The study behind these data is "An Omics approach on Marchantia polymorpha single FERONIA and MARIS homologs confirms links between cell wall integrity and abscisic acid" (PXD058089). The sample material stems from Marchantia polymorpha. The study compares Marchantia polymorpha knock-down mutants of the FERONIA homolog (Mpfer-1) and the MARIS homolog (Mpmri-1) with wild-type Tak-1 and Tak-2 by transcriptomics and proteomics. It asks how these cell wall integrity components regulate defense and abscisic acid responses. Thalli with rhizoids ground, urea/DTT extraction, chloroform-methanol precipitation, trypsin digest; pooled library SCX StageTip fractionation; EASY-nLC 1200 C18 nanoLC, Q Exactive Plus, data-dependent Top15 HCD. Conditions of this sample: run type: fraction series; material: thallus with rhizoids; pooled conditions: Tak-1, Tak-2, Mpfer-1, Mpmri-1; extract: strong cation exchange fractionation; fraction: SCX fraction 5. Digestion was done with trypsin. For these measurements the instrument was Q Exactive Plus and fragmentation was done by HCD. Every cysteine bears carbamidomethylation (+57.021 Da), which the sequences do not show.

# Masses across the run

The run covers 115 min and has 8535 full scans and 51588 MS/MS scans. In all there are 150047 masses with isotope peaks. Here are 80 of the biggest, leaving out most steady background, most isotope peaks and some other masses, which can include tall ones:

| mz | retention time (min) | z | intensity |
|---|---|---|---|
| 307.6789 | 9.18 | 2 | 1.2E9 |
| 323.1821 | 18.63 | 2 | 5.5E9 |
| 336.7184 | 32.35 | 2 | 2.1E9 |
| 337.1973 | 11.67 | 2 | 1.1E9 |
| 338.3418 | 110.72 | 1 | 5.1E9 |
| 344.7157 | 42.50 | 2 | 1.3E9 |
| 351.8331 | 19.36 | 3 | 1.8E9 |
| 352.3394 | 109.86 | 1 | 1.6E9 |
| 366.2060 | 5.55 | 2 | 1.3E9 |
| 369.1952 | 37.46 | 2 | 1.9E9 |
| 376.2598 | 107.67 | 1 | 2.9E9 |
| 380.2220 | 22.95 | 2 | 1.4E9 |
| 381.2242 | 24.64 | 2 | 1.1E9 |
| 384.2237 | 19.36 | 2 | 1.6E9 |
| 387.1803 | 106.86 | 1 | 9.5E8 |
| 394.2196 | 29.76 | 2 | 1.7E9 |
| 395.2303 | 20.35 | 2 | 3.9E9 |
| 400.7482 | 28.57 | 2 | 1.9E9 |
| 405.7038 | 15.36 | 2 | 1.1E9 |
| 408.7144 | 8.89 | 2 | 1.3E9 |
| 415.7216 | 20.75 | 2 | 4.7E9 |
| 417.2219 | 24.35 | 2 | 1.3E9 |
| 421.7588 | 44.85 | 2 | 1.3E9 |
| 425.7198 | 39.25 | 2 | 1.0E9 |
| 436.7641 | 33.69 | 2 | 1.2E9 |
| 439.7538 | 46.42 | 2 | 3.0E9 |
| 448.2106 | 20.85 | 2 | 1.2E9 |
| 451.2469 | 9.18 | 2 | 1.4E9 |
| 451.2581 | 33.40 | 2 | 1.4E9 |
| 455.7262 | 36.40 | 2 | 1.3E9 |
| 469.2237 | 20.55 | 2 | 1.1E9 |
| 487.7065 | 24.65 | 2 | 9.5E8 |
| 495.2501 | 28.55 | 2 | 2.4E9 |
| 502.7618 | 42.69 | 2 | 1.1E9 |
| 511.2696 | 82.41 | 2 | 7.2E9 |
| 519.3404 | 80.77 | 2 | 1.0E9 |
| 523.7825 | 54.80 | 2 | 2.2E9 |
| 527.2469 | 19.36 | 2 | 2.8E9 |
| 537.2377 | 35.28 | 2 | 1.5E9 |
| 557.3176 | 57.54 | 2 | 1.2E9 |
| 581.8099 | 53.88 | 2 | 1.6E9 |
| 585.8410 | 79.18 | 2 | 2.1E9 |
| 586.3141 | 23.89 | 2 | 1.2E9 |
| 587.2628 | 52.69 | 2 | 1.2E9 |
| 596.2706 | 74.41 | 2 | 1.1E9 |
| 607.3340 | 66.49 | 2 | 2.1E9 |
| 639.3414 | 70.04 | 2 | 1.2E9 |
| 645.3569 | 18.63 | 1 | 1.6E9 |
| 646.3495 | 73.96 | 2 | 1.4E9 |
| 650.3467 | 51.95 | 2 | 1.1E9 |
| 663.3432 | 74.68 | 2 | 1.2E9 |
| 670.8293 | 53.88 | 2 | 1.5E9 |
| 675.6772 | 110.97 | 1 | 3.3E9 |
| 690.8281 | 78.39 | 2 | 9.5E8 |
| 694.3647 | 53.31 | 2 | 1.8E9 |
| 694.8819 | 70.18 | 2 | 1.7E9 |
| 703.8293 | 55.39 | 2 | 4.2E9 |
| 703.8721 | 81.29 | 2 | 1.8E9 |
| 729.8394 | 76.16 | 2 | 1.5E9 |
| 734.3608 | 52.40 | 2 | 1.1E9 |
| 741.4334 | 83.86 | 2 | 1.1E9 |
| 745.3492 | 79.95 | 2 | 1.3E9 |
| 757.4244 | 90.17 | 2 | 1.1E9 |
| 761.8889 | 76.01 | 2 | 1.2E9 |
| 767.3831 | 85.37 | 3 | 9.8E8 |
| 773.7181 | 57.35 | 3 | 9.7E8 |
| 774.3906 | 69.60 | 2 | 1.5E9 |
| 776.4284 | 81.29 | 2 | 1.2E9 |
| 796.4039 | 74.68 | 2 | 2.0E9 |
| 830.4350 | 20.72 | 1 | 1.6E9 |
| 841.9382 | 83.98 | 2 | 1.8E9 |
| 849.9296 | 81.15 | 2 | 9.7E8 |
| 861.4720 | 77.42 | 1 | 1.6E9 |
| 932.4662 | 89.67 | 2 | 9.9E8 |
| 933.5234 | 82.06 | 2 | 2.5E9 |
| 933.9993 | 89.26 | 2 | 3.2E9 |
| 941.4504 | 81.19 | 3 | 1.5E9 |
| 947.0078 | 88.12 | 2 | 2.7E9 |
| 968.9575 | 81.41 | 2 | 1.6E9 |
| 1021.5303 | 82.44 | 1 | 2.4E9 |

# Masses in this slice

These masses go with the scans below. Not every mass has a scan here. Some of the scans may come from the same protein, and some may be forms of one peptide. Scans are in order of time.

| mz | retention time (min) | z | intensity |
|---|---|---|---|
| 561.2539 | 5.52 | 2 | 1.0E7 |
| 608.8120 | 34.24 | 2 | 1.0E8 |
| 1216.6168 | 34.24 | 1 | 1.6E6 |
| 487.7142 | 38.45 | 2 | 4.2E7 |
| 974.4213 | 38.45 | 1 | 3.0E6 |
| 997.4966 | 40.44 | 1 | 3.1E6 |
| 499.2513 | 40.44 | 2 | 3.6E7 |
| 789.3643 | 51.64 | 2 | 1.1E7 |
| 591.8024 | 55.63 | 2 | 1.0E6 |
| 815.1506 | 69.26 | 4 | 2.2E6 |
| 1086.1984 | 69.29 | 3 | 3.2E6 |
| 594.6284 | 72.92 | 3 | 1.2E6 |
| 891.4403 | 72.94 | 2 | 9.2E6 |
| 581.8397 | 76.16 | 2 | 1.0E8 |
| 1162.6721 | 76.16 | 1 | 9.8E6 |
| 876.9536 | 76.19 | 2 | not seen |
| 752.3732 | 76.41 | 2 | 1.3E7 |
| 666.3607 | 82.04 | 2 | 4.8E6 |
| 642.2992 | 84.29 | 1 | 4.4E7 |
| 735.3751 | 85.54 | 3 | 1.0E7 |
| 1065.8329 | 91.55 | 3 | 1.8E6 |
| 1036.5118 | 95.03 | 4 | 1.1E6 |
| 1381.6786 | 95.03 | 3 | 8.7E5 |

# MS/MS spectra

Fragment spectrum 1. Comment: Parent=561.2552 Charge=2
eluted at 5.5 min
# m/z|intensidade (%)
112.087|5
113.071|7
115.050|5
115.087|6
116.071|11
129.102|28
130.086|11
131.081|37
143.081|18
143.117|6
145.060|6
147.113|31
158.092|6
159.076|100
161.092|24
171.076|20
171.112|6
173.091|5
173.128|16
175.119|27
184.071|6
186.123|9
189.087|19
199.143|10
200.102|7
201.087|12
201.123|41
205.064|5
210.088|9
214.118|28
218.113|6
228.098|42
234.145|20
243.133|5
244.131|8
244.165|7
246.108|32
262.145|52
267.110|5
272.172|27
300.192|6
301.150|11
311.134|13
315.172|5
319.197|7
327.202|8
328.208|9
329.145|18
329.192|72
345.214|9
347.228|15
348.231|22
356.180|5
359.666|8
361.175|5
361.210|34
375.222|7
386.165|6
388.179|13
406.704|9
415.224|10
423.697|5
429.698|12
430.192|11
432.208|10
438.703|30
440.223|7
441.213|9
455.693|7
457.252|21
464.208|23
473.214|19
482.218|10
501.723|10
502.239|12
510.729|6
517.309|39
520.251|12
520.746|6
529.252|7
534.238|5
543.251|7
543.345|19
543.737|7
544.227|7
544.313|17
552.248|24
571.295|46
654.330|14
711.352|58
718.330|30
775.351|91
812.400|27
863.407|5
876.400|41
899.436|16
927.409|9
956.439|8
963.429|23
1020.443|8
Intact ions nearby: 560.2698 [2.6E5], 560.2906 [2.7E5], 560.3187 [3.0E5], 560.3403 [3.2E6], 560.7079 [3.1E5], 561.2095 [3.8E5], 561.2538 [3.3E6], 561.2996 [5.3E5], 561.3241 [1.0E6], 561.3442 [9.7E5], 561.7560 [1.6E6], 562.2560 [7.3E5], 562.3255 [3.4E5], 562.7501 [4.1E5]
Fragment annotation: 112.09 (imm. R-NH3), 131.08 (a2), 145.06 (int. GS), 158.09 (y1-NH3), 159.08 (b2), 161.09 (int. ST-CO), 171.08 (int. ST-H2O), 175.12 (y1), 189.09 (int. ST), 205.06 (int. GM(+15.99)), 218.11 (a3), 228.10 (b3-H2O), 246.11 (b3), 272.17 (y2), 329.15 (b4-H2O), 329.19 (y3), 356.18 (y7-CH4SO²⁺), 359.67 (y6²⁺), 386.17 (b5-H2O), 388.18 (y7²⁺), 406.70 (y8-CH4SO²⁺), 429.70 (y8-H2O²⁺), 430.19 (y8-NH3²⁺), 438.70 (y8²⁺), 440.22 (y4-NH3), 457.25 (y4), 473.21 (y9-H2O²⁺), 482.22 (y9²⁺), 501.72 (y10-H2O²⁺), 510.73 (y10²⁺), 529.25 (precursor-CH4SO²⁺), 552.25 (precursor-H2O²⁺), 571.30 (y5), 654.33 (y6-CH4SO), 711.35 (y7-CH4SO), 718.33 (y6), 775.35 (y7), 812.40 (y8-CH4SO), 876.40 (y8), 899.44 (y9-CH4SO), 963.43 (y9), 1020.44 (y10)
Match: TGSTGM(+15.99)NQGPR
Assignment confidence: 99%
Protein: Coatomer subunit alpha (AXG93_3671s1210, A0A176WJ72)

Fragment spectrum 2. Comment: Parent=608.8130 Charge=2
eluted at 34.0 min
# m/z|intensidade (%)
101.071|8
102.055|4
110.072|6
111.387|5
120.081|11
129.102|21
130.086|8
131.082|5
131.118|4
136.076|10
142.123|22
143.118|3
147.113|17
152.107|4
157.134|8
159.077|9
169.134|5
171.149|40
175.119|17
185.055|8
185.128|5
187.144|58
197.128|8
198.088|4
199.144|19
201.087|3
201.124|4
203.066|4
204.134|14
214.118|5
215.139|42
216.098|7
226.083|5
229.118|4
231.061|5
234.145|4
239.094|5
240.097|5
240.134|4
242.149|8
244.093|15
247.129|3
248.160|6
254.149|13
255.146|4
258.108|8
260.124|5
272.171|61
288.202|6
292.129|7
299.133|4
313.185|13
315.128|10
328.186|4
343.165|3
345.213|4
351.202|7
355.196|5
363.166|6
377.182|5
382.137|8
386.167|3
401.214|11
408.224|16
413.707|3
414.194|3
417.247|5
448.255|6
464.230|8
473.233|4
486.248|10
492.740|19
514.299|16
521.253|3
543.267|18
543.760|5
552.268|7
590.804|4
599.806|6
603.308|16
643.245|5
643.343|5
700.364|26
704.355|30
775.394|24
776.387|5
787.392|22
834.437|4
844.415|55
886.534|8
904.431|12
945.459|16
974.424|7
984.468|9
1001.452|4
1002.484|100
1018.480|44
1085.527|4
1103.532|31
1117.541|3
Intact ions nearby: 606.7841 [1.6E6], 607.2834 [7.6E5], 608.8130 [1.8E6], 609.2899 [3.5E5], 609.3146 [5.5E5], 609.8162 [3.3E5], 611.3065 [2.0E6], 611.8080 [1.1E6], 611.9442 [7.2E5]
Fragment annotation: 102.06 (imm. E), 131.08 (int. TG-CO), 159.08 (int. TG), 175.12 (y1), 187.14 (a2), 197.13 (b2-H2O), 198.09 (int. GTG-H2O), 215.14 (b2), 216.10 (int. GTG), 254.15 (b3-H2O), 255.15 (y2-NH3), 260.12 (int. TGT), 272.17 (y2), 355.20 (b4-H2O), 401.21 (y3), 413.71 (y8-H2O²⁺), 414.19 (y8-NH3²⁺), 464.23 (y9-H2O²⁺), 473.23 (y9²⁺), 492.74 (y10-H2O²⁺), 514.30 (y4), 543.27 (y11-H2O²⁺), 543.76 (y11-NH3²⁺), 552.27 (y11²⁺), 599.81 (precursor-H2O²⁺), 643.34 (y5), 700.36 (y6), 787.39 (y7), 844.42 (y8), 945.46 (b10), 984.47 (y10-H2O), 1002.48 (y10), 1085.53 (y11-H2O), 1103.53 (y11)
Match: ITGTGSGELEPR
Assignment confidence: 99%
Protein: Cyanobacterial aminoacyl-tRNA synthetase CAAD domain-containing protein (AXG93_2752s2140, A0A176VTX5)

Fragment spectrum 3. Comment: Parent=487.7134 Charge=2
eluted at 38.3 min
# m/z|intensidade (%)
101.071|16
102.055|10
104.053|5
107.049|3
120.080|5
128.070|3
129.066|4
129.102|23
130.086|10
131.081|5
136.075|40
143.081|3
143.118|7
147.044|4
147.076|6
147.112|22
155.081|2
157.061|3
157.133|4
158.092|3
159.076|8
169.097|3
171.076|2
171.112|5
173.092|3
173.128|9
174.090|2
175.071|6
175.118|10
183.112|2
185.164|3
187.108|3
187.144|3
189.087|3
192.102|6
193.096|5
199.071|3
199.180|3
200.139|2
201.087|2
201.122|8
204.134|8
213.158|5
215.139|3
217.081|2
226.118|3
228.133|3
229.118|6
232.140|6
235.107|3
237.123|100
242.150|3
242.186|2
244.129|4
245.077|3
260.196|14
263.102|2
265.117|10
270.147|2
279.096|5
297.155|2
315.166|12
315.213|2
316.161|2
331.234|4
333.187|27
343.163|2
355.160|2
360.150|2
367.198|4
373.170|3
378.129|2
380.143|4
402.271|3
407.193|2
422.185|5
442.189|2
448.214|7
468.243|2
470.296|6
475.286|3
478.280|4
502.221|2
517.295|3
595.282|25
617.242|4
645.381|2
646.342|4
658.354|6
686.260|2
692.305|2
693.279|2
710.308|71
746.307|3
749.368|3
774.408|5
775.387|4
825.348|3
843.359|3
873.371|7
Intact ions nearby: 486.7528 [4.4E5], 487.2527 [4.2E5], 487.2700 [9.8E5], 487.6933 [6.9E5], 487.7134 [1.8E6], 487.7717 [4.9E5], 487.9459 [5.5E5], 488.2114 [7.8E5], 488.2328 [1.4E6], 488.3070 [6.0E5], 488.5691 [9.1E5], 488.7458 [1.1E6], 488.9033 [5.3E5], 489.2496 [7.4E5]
Fragment annotation: 120.08 (imm. F), 131.08 (int. TG-CO), 136.08 (imm. Y), 158.09 (y1-NH3), 159.08 (int. TG), 175.12 (y1), 189.09 (int. DT-CO), 199.07 (int. DT-H2O), 217.08 (int. DT), 232.14 (y2), 235.11 (int. DF-CO), 237.12 (a2), 263.10 (int. DF), 265.12 (b2), 279.10 (int. YD), 316.16 (y3-NH3), 333.19 (y3), 378.13 (int. DFD), 380.14 (b3), 448.21 (y4), 595.28 (y5), 693.28 (y6-NH3), 710.31 (y6), 873.37 (y7)
Match: TYDFDTGR
Assignment confidence: 99%
Protein: Coatomer subunit alpha (AXG93_3671s1210, A0A176WJ72)

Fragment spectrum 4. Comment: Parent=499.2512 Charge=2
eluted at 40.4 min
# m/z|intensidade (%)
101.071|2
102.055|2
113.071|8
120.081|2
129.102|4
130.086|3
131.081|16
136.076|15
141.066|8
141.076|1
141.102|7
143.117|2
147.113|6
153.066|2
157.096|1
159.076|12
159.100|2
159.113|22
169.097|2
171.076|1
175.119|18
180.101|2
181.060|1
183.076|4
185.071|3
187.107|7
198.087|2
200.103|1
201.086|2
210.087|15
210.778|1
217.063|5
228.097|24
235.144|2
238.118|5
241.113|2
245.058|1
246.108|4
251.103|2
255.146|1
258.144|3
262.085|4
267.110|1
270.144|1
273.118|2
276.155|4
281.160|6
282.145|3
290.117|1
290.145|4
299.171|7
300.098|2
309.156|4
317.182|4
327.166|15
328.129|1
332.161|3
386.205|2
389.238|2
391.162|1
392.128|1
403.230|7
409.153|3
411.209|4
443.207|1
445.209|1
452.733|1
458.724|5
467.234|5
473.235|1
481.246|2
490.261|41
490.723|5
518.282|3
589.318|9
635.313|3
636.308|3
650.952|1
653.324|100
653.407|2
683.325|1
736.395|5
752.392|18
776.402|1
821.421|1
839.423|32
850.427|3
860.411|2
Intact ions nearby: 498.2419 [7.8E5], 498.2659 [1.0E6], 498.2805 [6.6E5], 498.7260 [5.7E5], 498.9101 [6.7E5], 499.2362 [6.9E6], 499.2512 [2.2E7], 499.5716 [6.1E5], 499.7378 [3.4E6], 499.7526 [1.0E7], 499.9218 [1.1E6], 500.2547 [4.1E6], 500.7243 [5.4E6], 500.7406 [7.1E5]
Fragment annotation: 131.08 (a2), 136.08 (imm. Y), 141.07 (b2-H2O), 159.08 (b2), 159.11 (int. SV-CO), 169.10 (int. SV-H2O), 175.12 (y1), 187.11 (int. SV), 228.10 (b3-H2O), 246.11 (b3), 251.10 (int. YS), 273.12 (y2-NH3), 290.15 (y2), 327.17 (y5²⁺), 386.21 (y3-NH3), 403.23 (y3), 411.21 (y7-H2O²⁺), 473.24 (y4-NH3), 490.26 (y4), 635.31 (y5-H2O), 653.32 (y5), 752.39 (y6), 821.42 (y7-H2O), 839.42 (y7)
Match: GTSVYSLDR
Assignment confidence: 99%
Protein: Coatomer subunit alpha (AXG93_3671s1210, A0A176WJ72)
Likely also present: M(+15.99)NFAEIEK (2+), giving 147.11 (y1), 262.09 (b2), 276.16 (y2), 389.24 (y3), 409.15 (b3), 518.28 (y4), 589.32 (y5), 850.43 (y7)

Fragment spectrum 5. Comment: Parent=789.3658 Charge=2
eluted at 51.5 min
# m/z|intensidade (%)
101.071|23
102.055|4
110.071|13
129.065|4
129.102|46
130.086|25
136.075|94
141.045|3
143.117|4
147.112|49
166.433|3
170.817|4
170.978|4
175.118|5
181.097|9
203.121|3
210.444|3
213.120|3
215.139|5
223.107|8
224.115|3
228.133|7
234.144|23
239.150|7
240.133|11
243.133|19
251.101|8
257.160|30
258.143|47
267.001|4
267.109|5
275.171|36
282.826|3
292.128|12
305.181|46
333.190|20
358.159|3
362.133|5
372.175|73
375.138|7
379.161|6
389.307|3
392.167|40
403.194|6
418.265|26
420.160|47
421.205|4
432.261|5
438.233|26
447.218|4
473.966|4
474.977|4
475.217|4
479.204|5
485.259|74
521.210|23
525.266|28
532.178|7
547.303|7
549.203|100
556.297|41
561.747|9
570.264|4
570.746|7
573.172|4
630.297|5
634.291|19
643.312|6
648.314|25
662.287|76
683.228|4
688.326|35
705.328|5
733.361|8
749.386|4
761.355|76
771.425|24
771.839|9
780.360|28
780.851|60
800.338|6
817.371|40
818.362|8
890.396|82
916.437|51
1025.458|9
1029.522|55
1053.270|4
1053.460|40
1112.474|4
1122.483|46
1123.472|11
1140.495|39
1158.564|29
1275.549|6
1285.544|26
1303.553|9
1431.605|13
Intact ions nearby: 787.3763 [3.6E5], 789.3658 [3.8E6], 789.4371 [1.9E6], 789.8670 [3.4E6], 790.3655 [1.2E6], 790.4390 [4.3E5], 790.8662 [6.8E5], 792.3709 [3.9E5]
Fragment annotation: 101.07 (imm. Q), 102.06 (imm. E), 110.07 (imm. H), 129.10 (y1-H2O), 130.09 (y1-NH3), 136.08 (imm. Y), 147.11 (y1), 215.14 (int. EI-CO), 223.11 (int. YS-CO), 243.13 (int. EI), 251.10 (int. YS), 257.16 (y2-H2O), 258.14 (y2-NH3), 267.11 (int. HE), 275.17 (y2), 292.13 (int. YQ), 372.18 (b7-H2O²⁺), 379.16 (int. SYQ), 392.17 (a4), 420.16 (b4), 421.21 (y3-NH3), 438.23 (y3), 521.21 (a5), 525.27 (y4), 532.18 (b5-NH3), 549.20 (b5), 561.75 (b10-H2O²⁺), 570.75 (b10²⁺), 634.29 (a6), 648.31 (y10²⁺), 662.29 (b6), 688.33 (y5), 733.36 (a7), 761.36 (b7), 780.36 (precursor-H2O²⁺), 780.85 (precursor-NH3²⁺), 800.34 (y6-NH3), 817.37 (y6), 890.40 (b8), 916.44 (y7), 1025.46 (a9), 1029.52 (y8), 1053.46 (b9), 1122.48 (b10-H2O), 1123.47 (b10-NH3), 1140.50 (b10), 1158.56 (y9), 1285.54 (b11-H2O), 1303.55 (b11), 1431.61 (b12)
Match: (-17.03)-QGNHEIVEYSYQK
Assignment confidence: 99%
Protein: Coatomer subunit alpha (AXG93_3671s1210, A0A176WJ72)

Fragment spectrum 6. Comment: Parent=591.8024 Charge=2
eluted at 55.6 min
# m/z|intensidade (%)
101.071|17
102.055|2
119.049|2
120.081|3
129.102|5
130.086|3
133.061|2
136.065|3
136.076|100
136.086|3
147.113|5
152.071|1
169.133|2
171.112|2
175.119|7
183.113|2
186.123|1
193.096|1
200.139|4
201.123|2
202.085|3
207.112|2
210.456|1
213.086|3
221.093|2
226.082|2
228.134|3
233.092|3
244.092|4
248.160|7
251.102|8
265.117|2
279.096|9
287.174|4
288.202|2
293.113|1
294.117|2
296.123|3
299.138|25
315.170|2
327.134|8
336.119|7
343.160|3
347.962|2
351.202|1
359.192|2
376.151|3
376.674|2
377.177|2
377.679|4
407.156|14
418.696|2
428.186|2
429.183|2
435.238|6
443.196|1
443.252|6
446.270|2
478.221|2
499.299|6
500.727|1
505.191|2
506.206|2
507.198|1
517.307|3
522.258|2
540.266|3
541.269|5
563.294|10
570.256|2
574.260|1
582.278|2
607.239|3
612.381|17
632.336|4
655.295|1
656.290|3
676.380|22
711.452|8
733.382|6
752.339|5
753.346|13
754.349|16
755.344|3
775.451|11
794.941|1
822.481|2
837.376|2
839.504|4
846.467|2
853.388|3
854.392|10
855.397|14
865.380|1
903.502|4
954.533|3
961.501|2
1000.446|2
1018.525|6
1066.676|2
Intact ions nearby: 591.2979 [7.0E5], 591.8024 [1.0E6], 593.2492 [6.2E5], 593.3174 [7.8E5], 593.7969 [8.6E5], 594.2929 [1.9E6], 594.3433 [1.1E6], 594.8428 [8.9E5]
Fragment annotation: 101.07 (imm. Q), 136.08 (imm. Y), 175.12 (y1), 251.10 (a2), 279.10 (b2), 288.20 (y2), 343.16 (int. DQV), 407.16 (b3), 435.24 (y3), 499.30 (y4-CH4SO), 563.29 (y4), 612.38 (y5-CH4SO), 676.38 (y5), 711.45 (y6-CH4SO), 775.45 (y6), 839.50 (y7-CH4SO), 903.50 (y7), 954.53 (y8-CH4SO), 1018.53 (y8)
Match: YDQVLQM(+15.99)IR selected as M+1
Assignment confidence: 99%
Protein: Coatomer subunit alpha (AXG93_3671s1210, A0A176WJ72)

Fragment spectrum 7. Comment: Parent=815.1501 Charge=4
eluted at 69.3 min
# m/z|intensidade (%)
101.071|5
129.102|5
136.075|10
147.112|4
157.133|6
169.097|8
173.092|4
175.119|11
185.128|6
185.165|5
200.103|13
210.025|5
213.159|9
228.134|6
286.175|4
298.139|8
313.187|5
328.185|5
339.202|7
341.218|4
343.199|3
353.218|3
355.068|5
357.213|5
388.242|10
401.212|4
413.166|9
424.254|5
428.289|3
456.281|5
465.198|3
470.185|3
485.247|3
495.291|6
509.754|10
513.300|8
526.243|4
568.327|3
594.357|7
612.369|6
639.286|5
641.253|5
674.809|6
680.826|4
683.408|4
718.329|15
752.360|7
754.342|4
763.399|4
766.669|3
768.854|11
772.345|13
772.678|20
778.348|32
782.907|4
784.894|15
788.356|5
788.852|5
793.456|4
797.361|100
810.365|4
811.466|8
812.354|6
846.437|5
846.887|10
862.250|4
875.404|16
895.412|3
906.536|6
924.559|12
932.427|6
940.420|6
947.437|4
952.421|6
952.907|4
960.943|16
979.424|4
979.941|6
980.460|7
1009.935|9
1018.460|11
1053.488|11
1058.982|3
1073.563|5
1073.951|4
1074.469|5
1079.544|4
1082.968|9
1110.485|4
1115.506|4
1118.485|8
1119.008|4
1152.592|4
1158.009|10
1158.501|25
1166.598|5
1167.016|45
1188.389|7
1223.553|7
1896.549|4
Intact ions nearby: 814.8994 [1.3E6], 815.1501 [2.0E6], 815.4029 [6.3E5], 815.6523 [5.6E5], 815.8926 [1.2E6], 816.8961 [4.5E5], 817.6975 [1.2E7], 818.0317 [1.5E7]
Fragment annotation: 101.07 (imm. Q), 157.13 (a2), 169.10 (int. PA), 173.09 (int. AT), 175.12 (y1), 185.13 (b2), 200.10 (int. AQ), 228.13 (int. AVG), 286.18 (b3), 298.14 (int. PAE), 313.19 (int. AQL), 339.20 (b4-H2O), 343.20 (int. ATAV), 357.21 (b4), 388.24 (y3), 413.17 (int. PAED), 428.29 (a5), 456.28 (b5), 470.19 (int. PAEDG), 495.29 (b6-H2O), 509.75 (y10²⁺), 513.30 (b6), 594.36 (b7-H2O), 612.37 (b7), 639.29 (y13²⁺), 674.81 (y14²⁺), 683.41 (b8), 718.33 (y15²⁺), 768.85 (y16²⁺), 778.35 (y25³⁺), 788.36 (y17-H2O²⁺), 788.85 (y17-NH3²⁺), 793.46 (b9-H2O), 797.36 (y17²⁺), 811.47 (b9), 846.89 (y18²⁺), 875.40 (y19²⁺), 906.54 (b10-H2O), 924.56 (b10), 932.43 (y20²⁺), 952.42 (y21-NH3²⁺), 960.94 (y21²⁺), 1009.94 (y22-NH3²⁺), 1018.46 (y22²⁺), 1073.95 (y23-H2O²⁺), 1074.47 (y23-NH3²⁺), 1082.97 (y23²⁺), 1115.51 (y11-H2O), 1118.49 (y24²⁺), 1158.01 (y25-H2O²⁺), 1158.50 (y25-NH3²⁺), 1167.02 (y25²⁺), 1223.55 (y26²⁺)
Match: LATAVGVAQLPAEDGNGVGTSASGDAAQGSTDGRR selected as M+1
Assignment confidence: 99%
Protein: Cyanobacterial aminoacyl-tRNA synthetase CAAD domain-containing protein (AXG93_2752s2140, A0A176VTX5)

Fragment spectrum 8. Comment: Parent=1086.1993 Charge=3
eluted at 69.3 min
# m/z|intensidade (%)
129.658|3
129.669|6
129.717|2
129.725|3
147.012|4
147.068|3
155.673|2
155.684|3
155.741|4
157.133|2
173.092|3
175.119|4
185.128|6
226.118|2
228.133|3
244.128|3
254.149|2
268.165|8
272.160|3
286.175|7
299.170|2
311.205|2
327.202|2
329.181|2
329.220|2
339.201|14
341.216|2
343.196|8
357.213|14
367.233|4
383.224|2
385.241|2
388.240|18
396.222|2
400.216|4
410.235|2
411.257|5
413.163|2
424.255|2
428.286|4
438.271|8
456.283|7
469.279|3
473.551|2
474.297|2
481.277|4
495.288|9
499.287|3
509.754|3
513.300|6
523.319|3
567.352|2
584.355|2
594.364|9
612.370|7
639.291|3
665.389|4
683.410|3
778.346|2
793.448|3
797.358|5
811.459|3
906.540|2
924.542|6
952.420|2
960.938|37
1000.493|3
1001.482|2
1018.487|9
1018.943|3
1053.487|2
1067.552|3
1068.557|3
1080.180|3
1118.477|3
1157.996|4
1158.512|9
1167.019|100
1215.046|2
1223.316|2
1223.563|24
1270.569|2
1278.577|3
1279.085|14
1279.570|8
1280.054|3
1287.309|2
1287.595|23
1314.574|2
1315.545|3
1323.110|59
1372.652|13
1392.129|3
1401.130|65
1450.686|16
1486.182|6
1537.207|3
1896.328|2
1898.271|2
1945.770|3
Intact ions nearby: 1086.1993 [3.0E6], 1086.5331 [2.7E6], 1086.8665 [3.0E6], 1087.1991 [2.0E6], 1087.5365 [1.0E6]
Fragment annotation: 157.13 (a2), 173.09 (int. AT), 175.12 (y1), 185.13 (b2), 226.12 (int. ATA-H2O), 228.13 (int. AVG), 244.13 (int. ATA), 254.15 (int. TAV-H2O), 268.17 (b3-H2O), 272.16 (int. TAV), 286.18 (b3), 299.17 (int. VAQ), 327.20 (int. AVGV), 329.18 (int. TAVG), 329.22 (a4), 339.20 (b4-H2O), 343.20 (int. ATAV), 357.21 (b4), 388.24 (y3), 413.16 (int. PAED), 428.29 (a5), 438.27 (b5-H2O), 456.28 (b5), 495.29 (b6-H2O), 509.75 (y10²⁺), 513.30 (b6), 594.36 (b7-H2O), 612.37 (b7), 639.29 (y13²⁺), 665.39 (b8-H2O), 683.41 (b8), 793.45 (b9-H2O), 797.36 (y17²⁺), 811.46 (b9), 906.54 (b10-H2O), 924.54 (b10), 952.42 (y21-NH3²⁺), 960.94 (y21²⁺), 1000.49 (y10-H2O), 1001.48 (y10-NH3), 1018.49 (y10), 1080.18 (precursor-H2O³⁺), 1118.48 (y24²⁺), 1158.00 (y25-H2O²⁺), 1158.51 (y25-NH3²⁺), 1167.02 (y25²⁺), 1215.05 (y26-NH3²⁺), 1223.56 (y26²⁺), 1278.58 (y27-H2O²⁺), 1279.09 (y27-NH3²⁺), 1287.60 (y27²⁺), 1314.57 (y28-NH3²⁺), 1323.11 (y28²⁺), 1372.65 (y29²⁺), 1392.13 (y30-H2O²⁺), 1401.13 (y30²⁺), 1450.69 (y31²⁺), 1486.18 (y32²⁺)
Match: LATAVGVAQLPAEDGNGVGTSASGDAAQGSTDGRR
Assignment confidence: 90%
Protein: Cyanobacterial aminoacyl-tRNA synthetase CAAD domain-containing protein (AXG93_2752s2140, A0A176VTX5)

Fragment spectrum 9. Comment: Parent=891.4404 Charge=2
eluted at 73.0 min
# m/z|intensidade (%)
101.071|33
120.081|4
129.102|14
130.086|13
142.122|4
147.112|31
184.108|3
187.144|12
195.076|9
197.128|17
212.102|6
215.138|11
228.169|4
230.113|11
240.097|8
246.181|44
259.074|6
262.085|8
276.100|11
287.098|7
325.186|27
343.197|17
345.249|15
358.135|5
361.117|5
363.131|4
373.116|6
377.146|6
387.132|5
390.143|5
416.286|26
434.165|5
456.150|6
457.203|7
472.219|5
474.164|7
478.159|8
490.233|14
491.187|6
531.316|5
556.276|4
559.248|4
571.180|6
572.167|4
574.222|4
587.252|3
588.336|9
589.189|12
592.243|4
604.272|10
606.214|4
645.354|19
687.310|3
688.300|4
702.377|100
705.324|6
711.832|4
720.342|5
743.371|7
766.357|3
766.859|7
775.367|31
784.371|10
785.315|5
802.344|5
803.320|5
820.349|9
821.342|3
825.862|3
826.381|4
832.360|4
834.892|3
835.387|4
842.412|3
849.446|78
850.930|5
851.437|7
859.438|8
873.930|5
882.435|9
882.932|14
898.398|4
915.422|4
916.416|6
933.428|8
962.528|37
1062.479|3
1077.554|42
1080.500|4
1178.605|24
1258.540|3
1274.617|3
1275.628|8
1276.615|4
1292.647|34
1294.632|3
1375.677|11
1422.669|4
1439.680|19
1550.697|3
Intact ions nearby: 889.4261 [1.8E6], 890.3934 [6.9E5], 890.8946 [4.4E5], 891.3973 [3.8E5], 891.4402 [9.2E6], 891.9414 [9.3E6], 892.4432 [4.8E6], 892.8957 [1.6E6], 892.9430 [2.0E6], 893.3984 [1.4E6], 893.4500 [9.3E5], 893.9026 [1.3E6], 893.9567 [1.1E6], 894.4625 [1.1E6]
Fragment annotation: 101.07 (imm. Q), 120.08 (imm. F), 129.10 (y1-H2O), 130.09 (y1-NH3), 147.11 (y1), 187.14 (a2), 197.13 (b2-H2O), 212.10 (int. TQ-H2O), 215.14 (b2), 228.17 (y2-H2O), 230.11 (int. TQ), 246.18 (y2), 262.09 (int. M(+15.99)N), 276.10 (int. QM(+15.99)), 287.10 (int. GGGD), 325.19 (b3-H2O), 343.20 (b3), 345.25 (y3), 363.13 (int. M(+15.99)NT), 377.15 (int. TQM(+15.99)), 390.14 (int. QM(+15.99)N), 416.29 (y4), 472.22 (b4-H2O), 478.16 (int. M(+15.99)NTD), 490.23 (b4), 491.19 (int. TQM(+15.99)N), 531.32 (y5), 587.25 (b5-NH3), 588.34 (y6), 604.27 (b5), 645.35 (y7), 687.31 (b6-H2O), 688.30 (b6-NH3), 702.38 (y8), 705.32 (b6), 711.83 (y14-NH3²⁺), 720.34 (y14²⁺), 775.37 (y15-H2O²⁺), 784.37 (y15²⁺), 802.34 (b7-H2O), 803.32 (b7-NH3), 820.35 (b7), 826.38 (y16-NH3²⁺), 834.89 (y16²⁺), 835.39 (y16²⁺+i), 849.45 (y9), 859.44 (precursor-CH4SO²⁺), 882.44 (precursor-H2O²⁺), 882.93 (precursor-NH3²⁺), 915.42 (b8-H2O), 933.43 (b8), 962.53 (y10), 1077.55 (y11), 1080.50 (b9), 1178.61 (y12), 1275.63 (y13-NH3), 1292.65 (y13), 1375.68 (y14-CH4SO), 1439.68 (y14)
Match: LTQM(+15.99)NTDLFGGGDAVVK
Assignment confidence: 99%
Protein: Coatomer subunit alpha (AXG93_3671s1210, A0A176WJ72)

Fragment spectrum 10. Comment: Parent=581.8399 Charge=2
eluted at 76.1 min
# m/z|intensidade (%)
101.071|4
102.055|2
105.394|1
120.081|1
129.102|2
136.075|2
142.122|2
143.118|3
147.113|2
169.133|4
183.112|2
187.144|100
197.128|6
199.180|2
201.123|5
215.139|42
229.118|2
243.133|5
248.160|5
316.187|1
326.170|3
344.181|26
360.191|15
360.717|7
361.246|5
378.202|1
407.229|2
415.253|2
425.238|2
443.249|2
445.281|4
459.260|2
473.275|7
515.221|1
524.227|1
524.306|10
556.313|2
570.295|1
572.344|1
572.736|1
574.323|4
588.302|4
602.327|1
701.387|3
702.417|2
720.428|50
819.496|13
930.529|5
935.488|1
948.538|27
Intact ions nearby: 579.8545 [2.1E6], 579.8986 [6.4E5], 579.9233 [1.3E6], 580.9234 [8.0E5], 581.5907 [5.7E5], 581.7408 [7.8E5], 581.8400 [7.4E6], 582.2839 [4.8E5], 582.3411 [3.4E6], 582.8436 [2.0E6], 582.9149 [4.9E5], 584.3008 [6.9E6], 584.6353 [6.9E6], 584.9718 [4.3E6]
Fragment annotation: 102.06 (imm. E), 129.10 (y1-H2O), 136.08 (imm. Y), 147.11 (y1), 187.14 (a2), 197.13 (b2-H2O), 201.12 (int. EV-CO), 215.14 (b2), 229.12 (int. EV), 243.13 (int. LE), 248.16 (y2), 316.19 (a3), 326.17 (b3-H2O), 344.18 (b3), 360.19 (int. PVY), 360.72 (y6²⁺), 361.25 (y3), 378.20 (int. YIT), 415.25 (a4), 425.24 (b4-H2O), 443.25 (b4), 459.26 (int. VPVY), 473.28 (int. PVYI), 524.31 (y4), 574.32 (int. PVYIT), 702.42 (y6-H2O), 720.43 (y6), 819.50 (y7), 930.53 (y8-H2O), 948.54 (y8)
Match: TLEVPVYITK
Assignment confidence: 99%
Protein: Coatomer subunit alpha (AXG93_3671s1210, A0A176WJ72)

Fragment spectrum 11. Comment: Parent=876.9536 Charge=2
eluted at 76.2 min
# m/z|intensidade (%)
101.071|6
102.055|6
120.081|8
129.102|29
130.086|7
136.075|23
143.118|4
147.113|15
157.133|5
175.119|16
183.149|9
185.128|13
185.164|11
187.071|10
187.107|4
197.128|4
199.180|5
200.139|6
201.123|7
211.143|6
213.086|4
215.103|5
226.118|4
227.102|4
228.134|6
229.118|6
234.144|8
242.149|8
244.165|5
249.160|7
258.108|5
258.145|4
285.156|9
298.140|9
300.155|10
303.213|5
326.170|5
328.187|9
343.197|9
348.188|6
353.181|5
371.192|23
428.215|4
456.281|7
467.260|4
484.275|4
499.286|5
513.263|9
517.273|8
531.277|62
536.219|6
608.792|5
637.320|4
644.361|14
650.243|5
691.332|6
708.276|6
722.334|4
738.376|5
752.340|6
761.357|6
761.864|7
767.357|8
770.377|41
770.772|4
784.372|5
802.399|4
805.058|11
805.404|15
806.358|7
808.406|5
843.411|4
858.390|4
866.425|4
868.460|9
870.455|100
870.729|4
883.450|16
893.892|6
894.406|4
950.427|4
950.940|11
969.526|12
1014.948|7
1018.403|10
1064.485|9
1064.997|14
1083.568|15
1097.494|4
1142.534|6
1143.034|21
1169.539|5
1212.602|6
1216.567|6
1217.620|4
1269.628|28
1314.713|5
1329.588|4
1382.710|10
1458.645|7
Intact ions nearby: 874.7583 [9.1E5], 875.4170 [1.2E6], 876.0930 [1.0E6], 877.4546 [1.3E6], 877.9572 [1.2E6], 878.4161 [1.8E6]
Fragment annotation: 102.06 (imm. E), 129.10 (y1-H2O), 130.09 (y1-NH3), 147.11 (y1), 157.13 (a2), 185.13 (b2), 234.14 (y2), 242.15 (b3), 258.11 (int. AGE), 298.14 (int. PAE), 300.16 (int. GEL), 326.17 (int. VPE), 343.20 (a4), 353.18 (b4-H2O), 371.19 (b4), 456.28 (a5), 484.28 (b5), 513.26 (y5-H2O), 531.28 (y5), 637.32 (int. PELPAE), 644.36 (y6), 767.36 (b8-NH3), 866.43 (b9-NH3), 870.46 (y8), 883.45 (b9), 969.53 (y9), 1083.57 (y10), 1212.60 (y11), 1269.63 (y12), 1382.71 (y13)
Match: LAGELGENVPELPAESK
Assignment confidence: 99%
Protein: Coatomer subunit alpha (AXG93_3671s1210, A0A176WJ72)

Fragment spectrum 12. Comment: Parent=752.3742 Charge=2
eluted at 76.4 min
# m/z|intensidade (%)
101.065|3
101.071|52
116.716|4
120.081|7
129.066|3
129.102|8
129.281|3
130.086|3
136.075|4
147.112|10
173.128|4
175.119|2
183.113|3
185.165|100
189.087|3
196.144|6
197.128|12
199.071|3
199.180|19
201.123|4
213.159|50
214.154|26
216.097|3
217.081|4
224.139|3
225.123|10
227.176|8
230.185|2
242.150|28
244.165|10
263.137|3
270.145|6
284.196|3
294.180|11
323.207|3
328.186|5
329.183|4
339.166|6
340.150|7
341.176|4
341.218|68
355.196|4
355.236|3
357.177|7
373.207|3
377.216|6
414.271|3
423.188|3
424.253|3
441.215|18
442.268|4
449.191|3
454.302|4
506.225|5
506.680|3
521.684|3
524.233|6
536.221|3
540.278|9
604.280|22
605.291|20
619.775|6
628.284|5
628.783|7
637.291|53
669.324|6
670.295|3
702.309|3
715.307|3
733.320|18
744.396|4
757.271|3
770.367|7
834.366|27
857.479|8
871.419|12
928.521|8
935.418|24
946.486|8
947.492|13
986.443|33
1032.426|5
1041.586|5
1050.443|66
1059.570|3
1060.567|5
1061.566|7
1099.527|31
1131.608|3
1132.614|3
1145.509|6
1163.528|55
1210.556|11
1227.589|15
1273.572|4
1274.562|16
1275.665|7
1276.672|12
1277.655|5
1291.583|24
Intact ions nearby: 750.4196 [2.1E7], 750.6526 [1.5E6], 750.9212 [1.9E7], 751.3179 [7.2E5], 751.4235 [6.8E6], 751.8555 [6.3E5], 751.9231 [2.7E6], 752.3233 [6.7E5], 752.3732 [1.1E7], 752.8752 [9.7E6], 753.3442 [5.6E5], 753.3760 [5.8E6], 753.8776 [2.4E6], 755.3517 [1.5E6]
Fragment annotation: 101.07 (imm. Q), 120.08 (imm. F), 129.10 (y1-H2O), 130.09 (y1-NH3), 136.08 (imm. Y), 147.11 (y1), 185.17 (a2), 189.09 (int. DT-CO), 199.07 (int. DT-H2O), 213.16 (b2), 214.15 (int. IQ-CO), 217.08 (int. DT), 242.15 (int. IQ), 294.18 (y2), 323.21 (b3-H2O), 341.22 (b3), 355.24 (int. IQI), 357.18 (int. QID), 377.22 (y3-CH4SO), 441.22 (y3), 454.30 (b4), 540.28 (y4-CH4SO), 604.28 (y4), 637.29 (y10-H2O²⁺), 669.32 (y5-CH4SO), 715.31 (y5-H2O), 733.32 (y5), 770.37 (y6-CH4SO), 834.37 (y6), 871.42 (y7-CH4SO), 935.42 (y7), 986.44 (y8-CH4SO), 1032.43 (y8-H2O), 1050.44 (y8), 1099.53 (y9-CH4SO), 1145.51 (y9-H2O), 1163.53 (y9), 1210.56 (b10), 1227.59 (y10-CH4SO), 1273.57 (y10-H2O), 1274.56 (y10-NH3), 1291.58 (y10)
Match: VIQIDTTEYM(+15.99)FK
Assignment confidence: 99%
Protein: Coatomer subunit alpha (AXG93_3671s1210, A0A176WJ72)

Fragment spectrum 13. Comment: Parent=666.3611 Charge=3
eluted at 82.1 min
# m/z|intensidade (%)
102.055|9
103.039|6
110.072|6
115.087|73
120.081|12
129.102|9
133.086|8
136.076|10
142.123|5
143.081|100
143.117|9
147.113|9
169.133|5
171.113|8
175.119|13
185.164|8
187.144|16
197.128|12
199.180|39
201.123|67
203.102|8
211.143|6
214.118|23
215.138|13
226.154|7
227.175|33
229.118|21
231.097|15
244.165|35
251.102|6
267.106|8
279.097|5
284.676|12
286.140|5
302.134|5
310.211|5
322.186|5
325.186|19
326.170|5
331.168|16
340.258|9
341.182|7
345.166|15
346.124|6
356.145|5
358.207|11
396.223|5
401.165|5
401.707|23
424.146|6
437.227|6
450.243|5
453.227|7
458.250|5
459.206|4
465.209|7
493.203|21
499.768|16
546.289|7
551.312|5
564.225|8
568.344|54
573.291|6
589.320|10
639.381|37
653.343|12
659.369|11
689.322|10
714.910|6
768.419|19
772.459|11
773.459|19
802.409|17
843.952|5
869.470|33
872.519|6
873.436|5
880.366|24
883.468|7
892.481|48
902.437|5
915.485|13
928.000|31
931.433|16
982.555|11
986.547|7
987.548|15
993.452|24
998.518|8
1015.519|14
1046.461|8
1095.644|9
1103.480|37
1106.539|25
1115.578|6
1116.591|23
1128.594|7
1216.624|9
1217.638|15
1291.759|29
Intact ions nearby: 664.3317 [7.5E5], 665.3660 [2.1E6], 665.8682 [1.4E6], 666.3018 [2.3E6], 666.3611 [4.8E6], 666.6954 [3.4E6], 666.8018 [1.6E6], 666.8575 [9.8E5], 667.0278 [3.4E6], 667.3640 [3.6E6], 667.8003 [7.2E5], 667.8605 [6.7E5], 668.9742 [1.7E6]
Fragment annotation: no assignments
Match: none found
Some peaks fit a peptide that may have been co-isolated: DLGDYDTVMFR (2+), giving 175.12 (y1), 229.12 (b2), 286.14 (b3), 322.19 (y2), 401.17 (b4), 453.23 (y3), 653.34 (y5), 931.43 (y7), 1046.46 (y8), 1103.48 (y9)

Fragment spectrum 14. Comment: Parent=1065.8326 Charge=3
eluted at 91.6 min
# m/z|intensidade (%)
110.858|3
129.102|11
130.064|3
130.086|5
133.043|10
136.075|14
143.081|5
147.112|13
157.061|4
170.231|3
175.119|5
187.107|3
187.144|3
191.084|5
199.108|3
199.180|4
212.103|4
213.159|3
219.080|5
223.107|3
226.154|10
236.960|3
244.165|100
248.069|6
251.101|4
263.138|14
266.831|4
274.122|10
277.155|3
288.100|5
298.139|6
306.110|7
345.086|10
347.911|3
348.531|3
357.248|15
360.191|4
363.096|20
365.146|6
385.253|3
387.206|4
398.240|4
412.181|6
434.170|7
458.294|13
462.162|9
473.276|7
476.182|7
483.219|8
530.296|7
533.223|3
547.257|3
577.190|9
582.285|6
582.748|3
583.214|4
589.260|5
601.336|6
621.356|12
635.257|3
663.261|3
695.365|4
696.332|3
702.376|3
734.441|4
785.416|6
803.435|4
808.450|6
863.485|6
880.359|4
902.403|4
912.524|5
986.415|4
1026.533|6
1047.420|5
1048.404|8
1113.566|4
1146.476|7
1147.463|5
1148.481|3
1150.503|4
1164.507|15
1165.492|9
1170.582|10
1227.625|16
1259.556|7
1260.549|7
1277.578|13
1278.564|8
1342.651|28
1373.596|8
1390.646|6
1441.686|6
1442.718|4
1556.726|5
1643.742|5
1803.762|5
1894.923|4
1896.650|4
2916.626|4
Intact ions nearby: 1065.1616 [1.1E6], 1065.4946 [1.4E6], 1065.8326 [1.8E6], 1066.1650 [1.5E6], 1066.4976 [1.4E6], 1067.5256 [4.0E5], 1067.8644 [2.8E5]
Fragment annotation: 129.10 (y1-H2O), 130.09 (y1-NH3), 133.04 (imm. C(cam)), 136.08 (imm. Y), 147.11 (y1), 191.08 (a2), 212.10 (int. NP), 213.16 (int. VL), 219.08 (b2), 223.11 (int. SY-CO), 226.15 (y2-H2O), 244.17 (y2), 248.07 (int. CS), 251.10 (int. SY), 274.12 (int. IC), 277.16 (int. LY), 288.10 (b3-H2O), 298.14 (int. PAE), 306.11 (b3), 345.09 (int. CSD-H2O), 357.25 (y3), 363.10 (int. CSD), 365.15 (int. SYN), 387.21 (int. LIC), 398.24 (int. NAVL), 412.18 (int. NPAE), 458.29 (y4), 462.16 (int. CSDV), 476.18 (int. ICSD), 483.22 (int. PAENA), 582.29 (int. PAENAV), 583.21 (b5), 621.36 (y5), 734.44 (y6), 863.49 (y7), 880.36 (b8), 902.40 (y16²⁺), 1026.53 (y8), 1047.42 (b10-H2O), 1048.40 (b10-NH3), 1113.57 (y9), 1146.48 (b11-H2O), 1147.46 (b11-NH3), 1164.51 (b11), 1170.58 (y10), 1227.63 (y11), 1259.56 (b12-H2O), 1260.55 (b12-NH3), 1277.58 (b12), 1342.65 (y12), 1390.65 (b13), 1556.73 (y14)
Match: SMSYNPAENAVLICSDVDGGSYELYTIPK selected as M+2
Assignment confidence: 99%
Protein: Coatomer subunit alpha (AXG93_3671s1210, A0A176WJ72)

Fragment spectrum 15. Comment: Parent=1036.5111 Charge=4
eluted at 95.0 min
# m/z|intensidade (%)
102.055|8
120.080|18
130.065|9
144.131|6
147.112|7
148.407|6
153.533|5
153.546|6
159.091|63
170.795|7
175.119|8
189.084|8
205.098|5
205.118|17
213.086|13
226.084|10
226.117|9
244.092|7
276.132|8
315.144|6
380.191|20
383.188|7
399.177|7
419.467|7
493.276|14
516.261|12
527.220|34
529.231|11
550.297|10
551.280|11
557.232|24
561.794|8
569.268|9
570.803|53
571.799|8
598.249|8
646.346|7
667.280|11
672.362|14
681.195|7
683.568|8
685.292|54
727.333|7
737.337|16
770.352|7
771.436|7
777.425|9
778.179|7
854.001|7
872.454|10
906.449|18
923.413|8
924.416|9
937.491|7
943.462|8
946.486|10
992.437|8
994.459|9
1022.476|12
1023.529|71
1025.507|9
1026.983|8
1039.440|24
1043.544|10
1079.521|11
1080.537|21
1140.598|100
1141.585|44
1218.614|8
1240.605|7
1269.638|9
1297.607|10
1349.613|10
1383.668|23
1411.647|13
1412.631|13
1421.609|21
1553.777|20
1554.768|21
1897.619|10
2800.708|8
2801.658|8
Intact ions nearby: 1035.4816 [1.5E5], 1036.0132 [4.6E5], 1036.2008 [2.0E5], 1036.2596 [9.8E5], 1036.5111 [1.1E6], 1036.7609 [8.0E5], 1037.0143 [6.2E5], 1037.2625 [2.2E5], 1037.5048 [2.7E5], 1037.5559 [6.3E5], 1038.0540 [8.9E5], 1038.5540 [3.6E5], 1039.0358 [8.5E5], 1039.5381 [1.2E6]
Fragment annotation: 102.06 (imm. E), 120.08 (imm. F), 159.09 (imm. W), 205.12 (y2), 213.09 (int. PD), 226.12 (int. QP), 244.09 (int. NE), 276.13 (int. GFA), 315.14 (int. WQ), 380.19 (int. PGPQ), 383.19 (int. PVGE), 493.28 (int. PGPQI), 516.26 (y5), 527.22 (int. PDWQ), 550.30 (int. PGPQIG), 551.28 (int. PEGAPV), 557.23 (b5), 561.79 (y11-H2O²⁺), 569.27 (int. PVGEW), 570.80 (y11²⁺), 667.28 (b6-H2O), 672.36 (y6), 685.29 (b6), 771.44 (y7), 937.49 (y18-H2O²⁺), 946.49 (y18²⁺), 1023.53 (y20²⁺), 1039.44 (b10), 1043.54 (y10), 1080.54 (y21²⁺), 1140.60 (y11), 1269.64 (y12), 1383.67 (y13), 1421.61 (b14), 1553.78 (y15), 1554.77 (y15+i)
Match: ASPDWQPEGAPVGEWVGFANPGPQIGINEPNGTVRPDVSV selected as M+2
Assignment confidence: 90%
Protein: Cyanobacterial aminoacyl-tRNA synthetase CAAD domain-containing protein (AXG93_2752s2140, A0A176VTX5)

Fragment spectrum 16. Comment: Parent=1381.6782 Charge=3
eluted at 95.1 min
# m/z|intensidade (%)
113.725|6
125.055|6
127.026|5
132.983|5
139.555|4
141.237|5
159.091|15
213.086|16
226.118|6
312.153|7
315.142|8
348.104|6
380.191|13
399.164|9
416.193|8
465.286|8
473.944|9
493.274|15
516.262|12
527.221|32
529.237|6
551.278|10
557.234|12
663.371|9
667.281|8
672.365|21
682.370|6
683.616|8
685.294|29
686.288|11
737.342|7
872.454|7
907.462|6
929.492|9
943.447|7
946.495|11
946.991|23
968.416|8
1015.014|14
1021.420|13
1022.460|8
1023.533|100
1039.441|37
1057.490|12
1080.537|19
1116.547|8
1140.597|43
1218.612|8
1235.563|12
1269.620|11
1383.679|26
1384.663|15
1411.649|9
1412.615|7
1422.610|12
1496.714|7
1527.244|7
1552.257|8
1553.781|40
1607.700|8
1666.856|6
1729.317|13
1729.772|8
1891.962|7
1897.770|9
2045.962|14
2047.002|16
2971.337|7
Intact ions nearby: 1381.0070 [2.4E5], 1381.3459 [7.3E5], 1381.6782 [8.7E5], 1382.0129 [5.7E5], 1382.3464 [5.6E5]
Fragment annotation: 159.09 (imm. W), 213.09 (int. PD), 226.12 (int. QP), 312.15 (int. PDV), 315.14 (int. WQ), 380.19 (int. PGPQ), 399.16 (int. PDW), 493.27 (int. PGPQI), 516.26 (y5), 527.22 (int. PDWQ), 529.24 (a5), 551.28 (int. PEGAPV), 557.23 (b5), 667.28 (b6-H2O), 672.37 (y6), 685.29 (b6), 929.49 (y9), 946.50 (y18²⁺), 946.99 (y18²⁺+i), 968.42 (b9), 1015.01 (y20-NH3²⁺), 1021.42 (b10-H2O), 1023.53 (y20²⁺), 1039.44 (b10), 1080.54 (y21²⁺), 1140.60 (y11), 1235.56 (b12), 1269.62 (y12), 1383.68 (y13), 1553.78 (y15), 1607.70 (b15), 1666.86 (y16), 1891.96 (y18)
Match: ASPDWQPEGAPVGEWVGFANPGPQIGINEPNGTVRPDVSV selected as M+2
Assignment confidence: 65%
Competing matches: ASPDWQPEGAPVGEWVGFAN(+0.98)PGPQIGINEPNGTVRPDVSV selected as M+1 (25%)
Protein: Cyanobacterial aminoacyl-tRNA synthetase CAAD domain-containing protein (AXG93_2752s2140, A0A176VTX5)

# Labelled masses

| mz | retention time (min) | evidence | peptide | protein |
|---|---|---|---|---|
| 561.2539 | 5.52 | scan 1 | TGSTGM(+15.99)NQGPR | Coatomer subunit alpha (A0A176WJ72) |
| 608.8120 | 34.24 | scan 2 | ITGTGSGELEPR | Cyanobacterial aminoacyl-tRNA synthetase CAAD domain-containing protein (A0A176VTX5) |
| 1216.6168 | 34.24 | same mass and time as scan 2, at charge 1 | ITGTGSGELEPR | Cyanobacterial aminoacyl-tRNA synthetase CAAD domain-containing protein (A0A176VTX5) |
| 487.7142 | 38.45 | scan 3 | TYDFDTGR | Coatomer subunit alpha (A0A176WJ72) |
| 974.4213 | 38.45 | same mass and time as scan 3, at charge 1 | TYDFDTGR | Coatomer subunit alpha (A0A176WJ72) |
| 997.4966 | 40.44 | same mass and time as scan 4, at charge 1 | GTSVYSLDR | Coatomer subunit alpha (A0A176WJ72) |
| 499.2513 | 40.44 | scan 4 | GTSVYSLDR | Coatomer subunit alpha (A0A176WJ72) |
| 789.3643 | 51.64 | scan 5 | (-17.03)-QGNHEIVEYSYQK | Coatomer subunit alpha (A0A176WJ72) |
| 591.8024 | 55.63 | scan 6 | YDQVLQM(+15.99)IR selected as M+1 | Coatomer subunit alpha (A0A176WJ72) |
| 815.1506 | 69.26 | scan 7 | LATAVGVAQLPAEDGNGVGTSASGDAAQGSTDGRR selected as M+1 | Cyanobacterial aminoacyl-tRNA synthetase CAAD domain-containing protein (A0A176VTX5) |
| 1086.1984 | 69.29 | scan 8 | LATAVGVAQLPAEDGNGVGTSASGDAAQGSTDGRR | Cyanobacterial aminoacyl-tRNA synthetase CAAD domain-containing protein (A0A176VTX5) |
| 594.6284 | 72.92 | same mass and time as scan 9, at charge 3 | LTQM(+15.99)NTDLFGGGDAVVK | Coatomer subunit alpha (A0A176WJ72) |
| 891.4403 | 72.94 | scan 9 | LTQM(+15.99)NTDLFGGGDAVVK | Coatomer subunit alpha (A0A176WJ72) |
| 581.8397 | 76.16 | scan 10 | TLEVPVYITK | Coatomer subunit alpha (A0A176WJ72) |
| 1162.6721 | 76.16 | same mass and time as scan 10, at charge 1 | TLEVPVYITK | Coatomer subunit alpha (A0A176WJ72) |
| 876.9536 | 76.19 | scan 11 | LAGELGENVPELPAESK | Coatomer subunit alpha (A0A176WJ72) |
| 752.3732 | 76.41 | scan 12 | VIQIDTTEYM(+15.99)FK | Coatomer subunit alpha (A0A176WJ72) |
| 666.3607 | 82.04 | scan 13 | unknown | - |
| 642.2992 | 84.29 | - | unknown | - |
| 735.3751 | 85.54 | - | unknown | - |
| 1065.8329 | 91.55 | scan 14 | SMSYNPAENAVLICSDVDGGSYELYTIPK selected as M+2 | Coatomer subunit alpha (A0A176WJ72) |
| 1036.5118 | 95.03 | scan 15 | ASPDWQPEGAPVGEWVGFANPGPQIGINEPNGTVRPDVSV selected as M+2 | Cyanobacterial aminoacyl-tRNA synthetase CAAD domain-containing protein (A0A176VTX5) |
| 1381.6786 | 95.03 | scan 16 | ASPDWQPEGAPVGEWVGFANPGPQIGINEPNGTVRPDVSV selected as M+2 (uncertain) | Cyanobacterial aminoacyl-tRNA synthetase CAAD domain-containing protein (A0A176VTX5) |

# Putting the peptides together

- Scans 1, 3, 4, 5, 6, 9, 10, 11, 12 and 14: 10 peptides of Coatomer subunit alpha (AXG93_3671s1210, A0A176WJ72). These scans cover residues 181-197, 342-349, 359-398, 566-575, 578-586, 592-603, 611-619, 687-699 and 777-793 of its 1264 residues.
- Scans 2, 7, 8, 15 and 16: 3 peptides of Cyanobacterial aminoacyl-tRNA synthetase CAAD domain-containing protein (AXG93_2752s2140, A0A176VTX5). These scans cover residues 167-178, 218-252 and 261-300 of its 300 residues.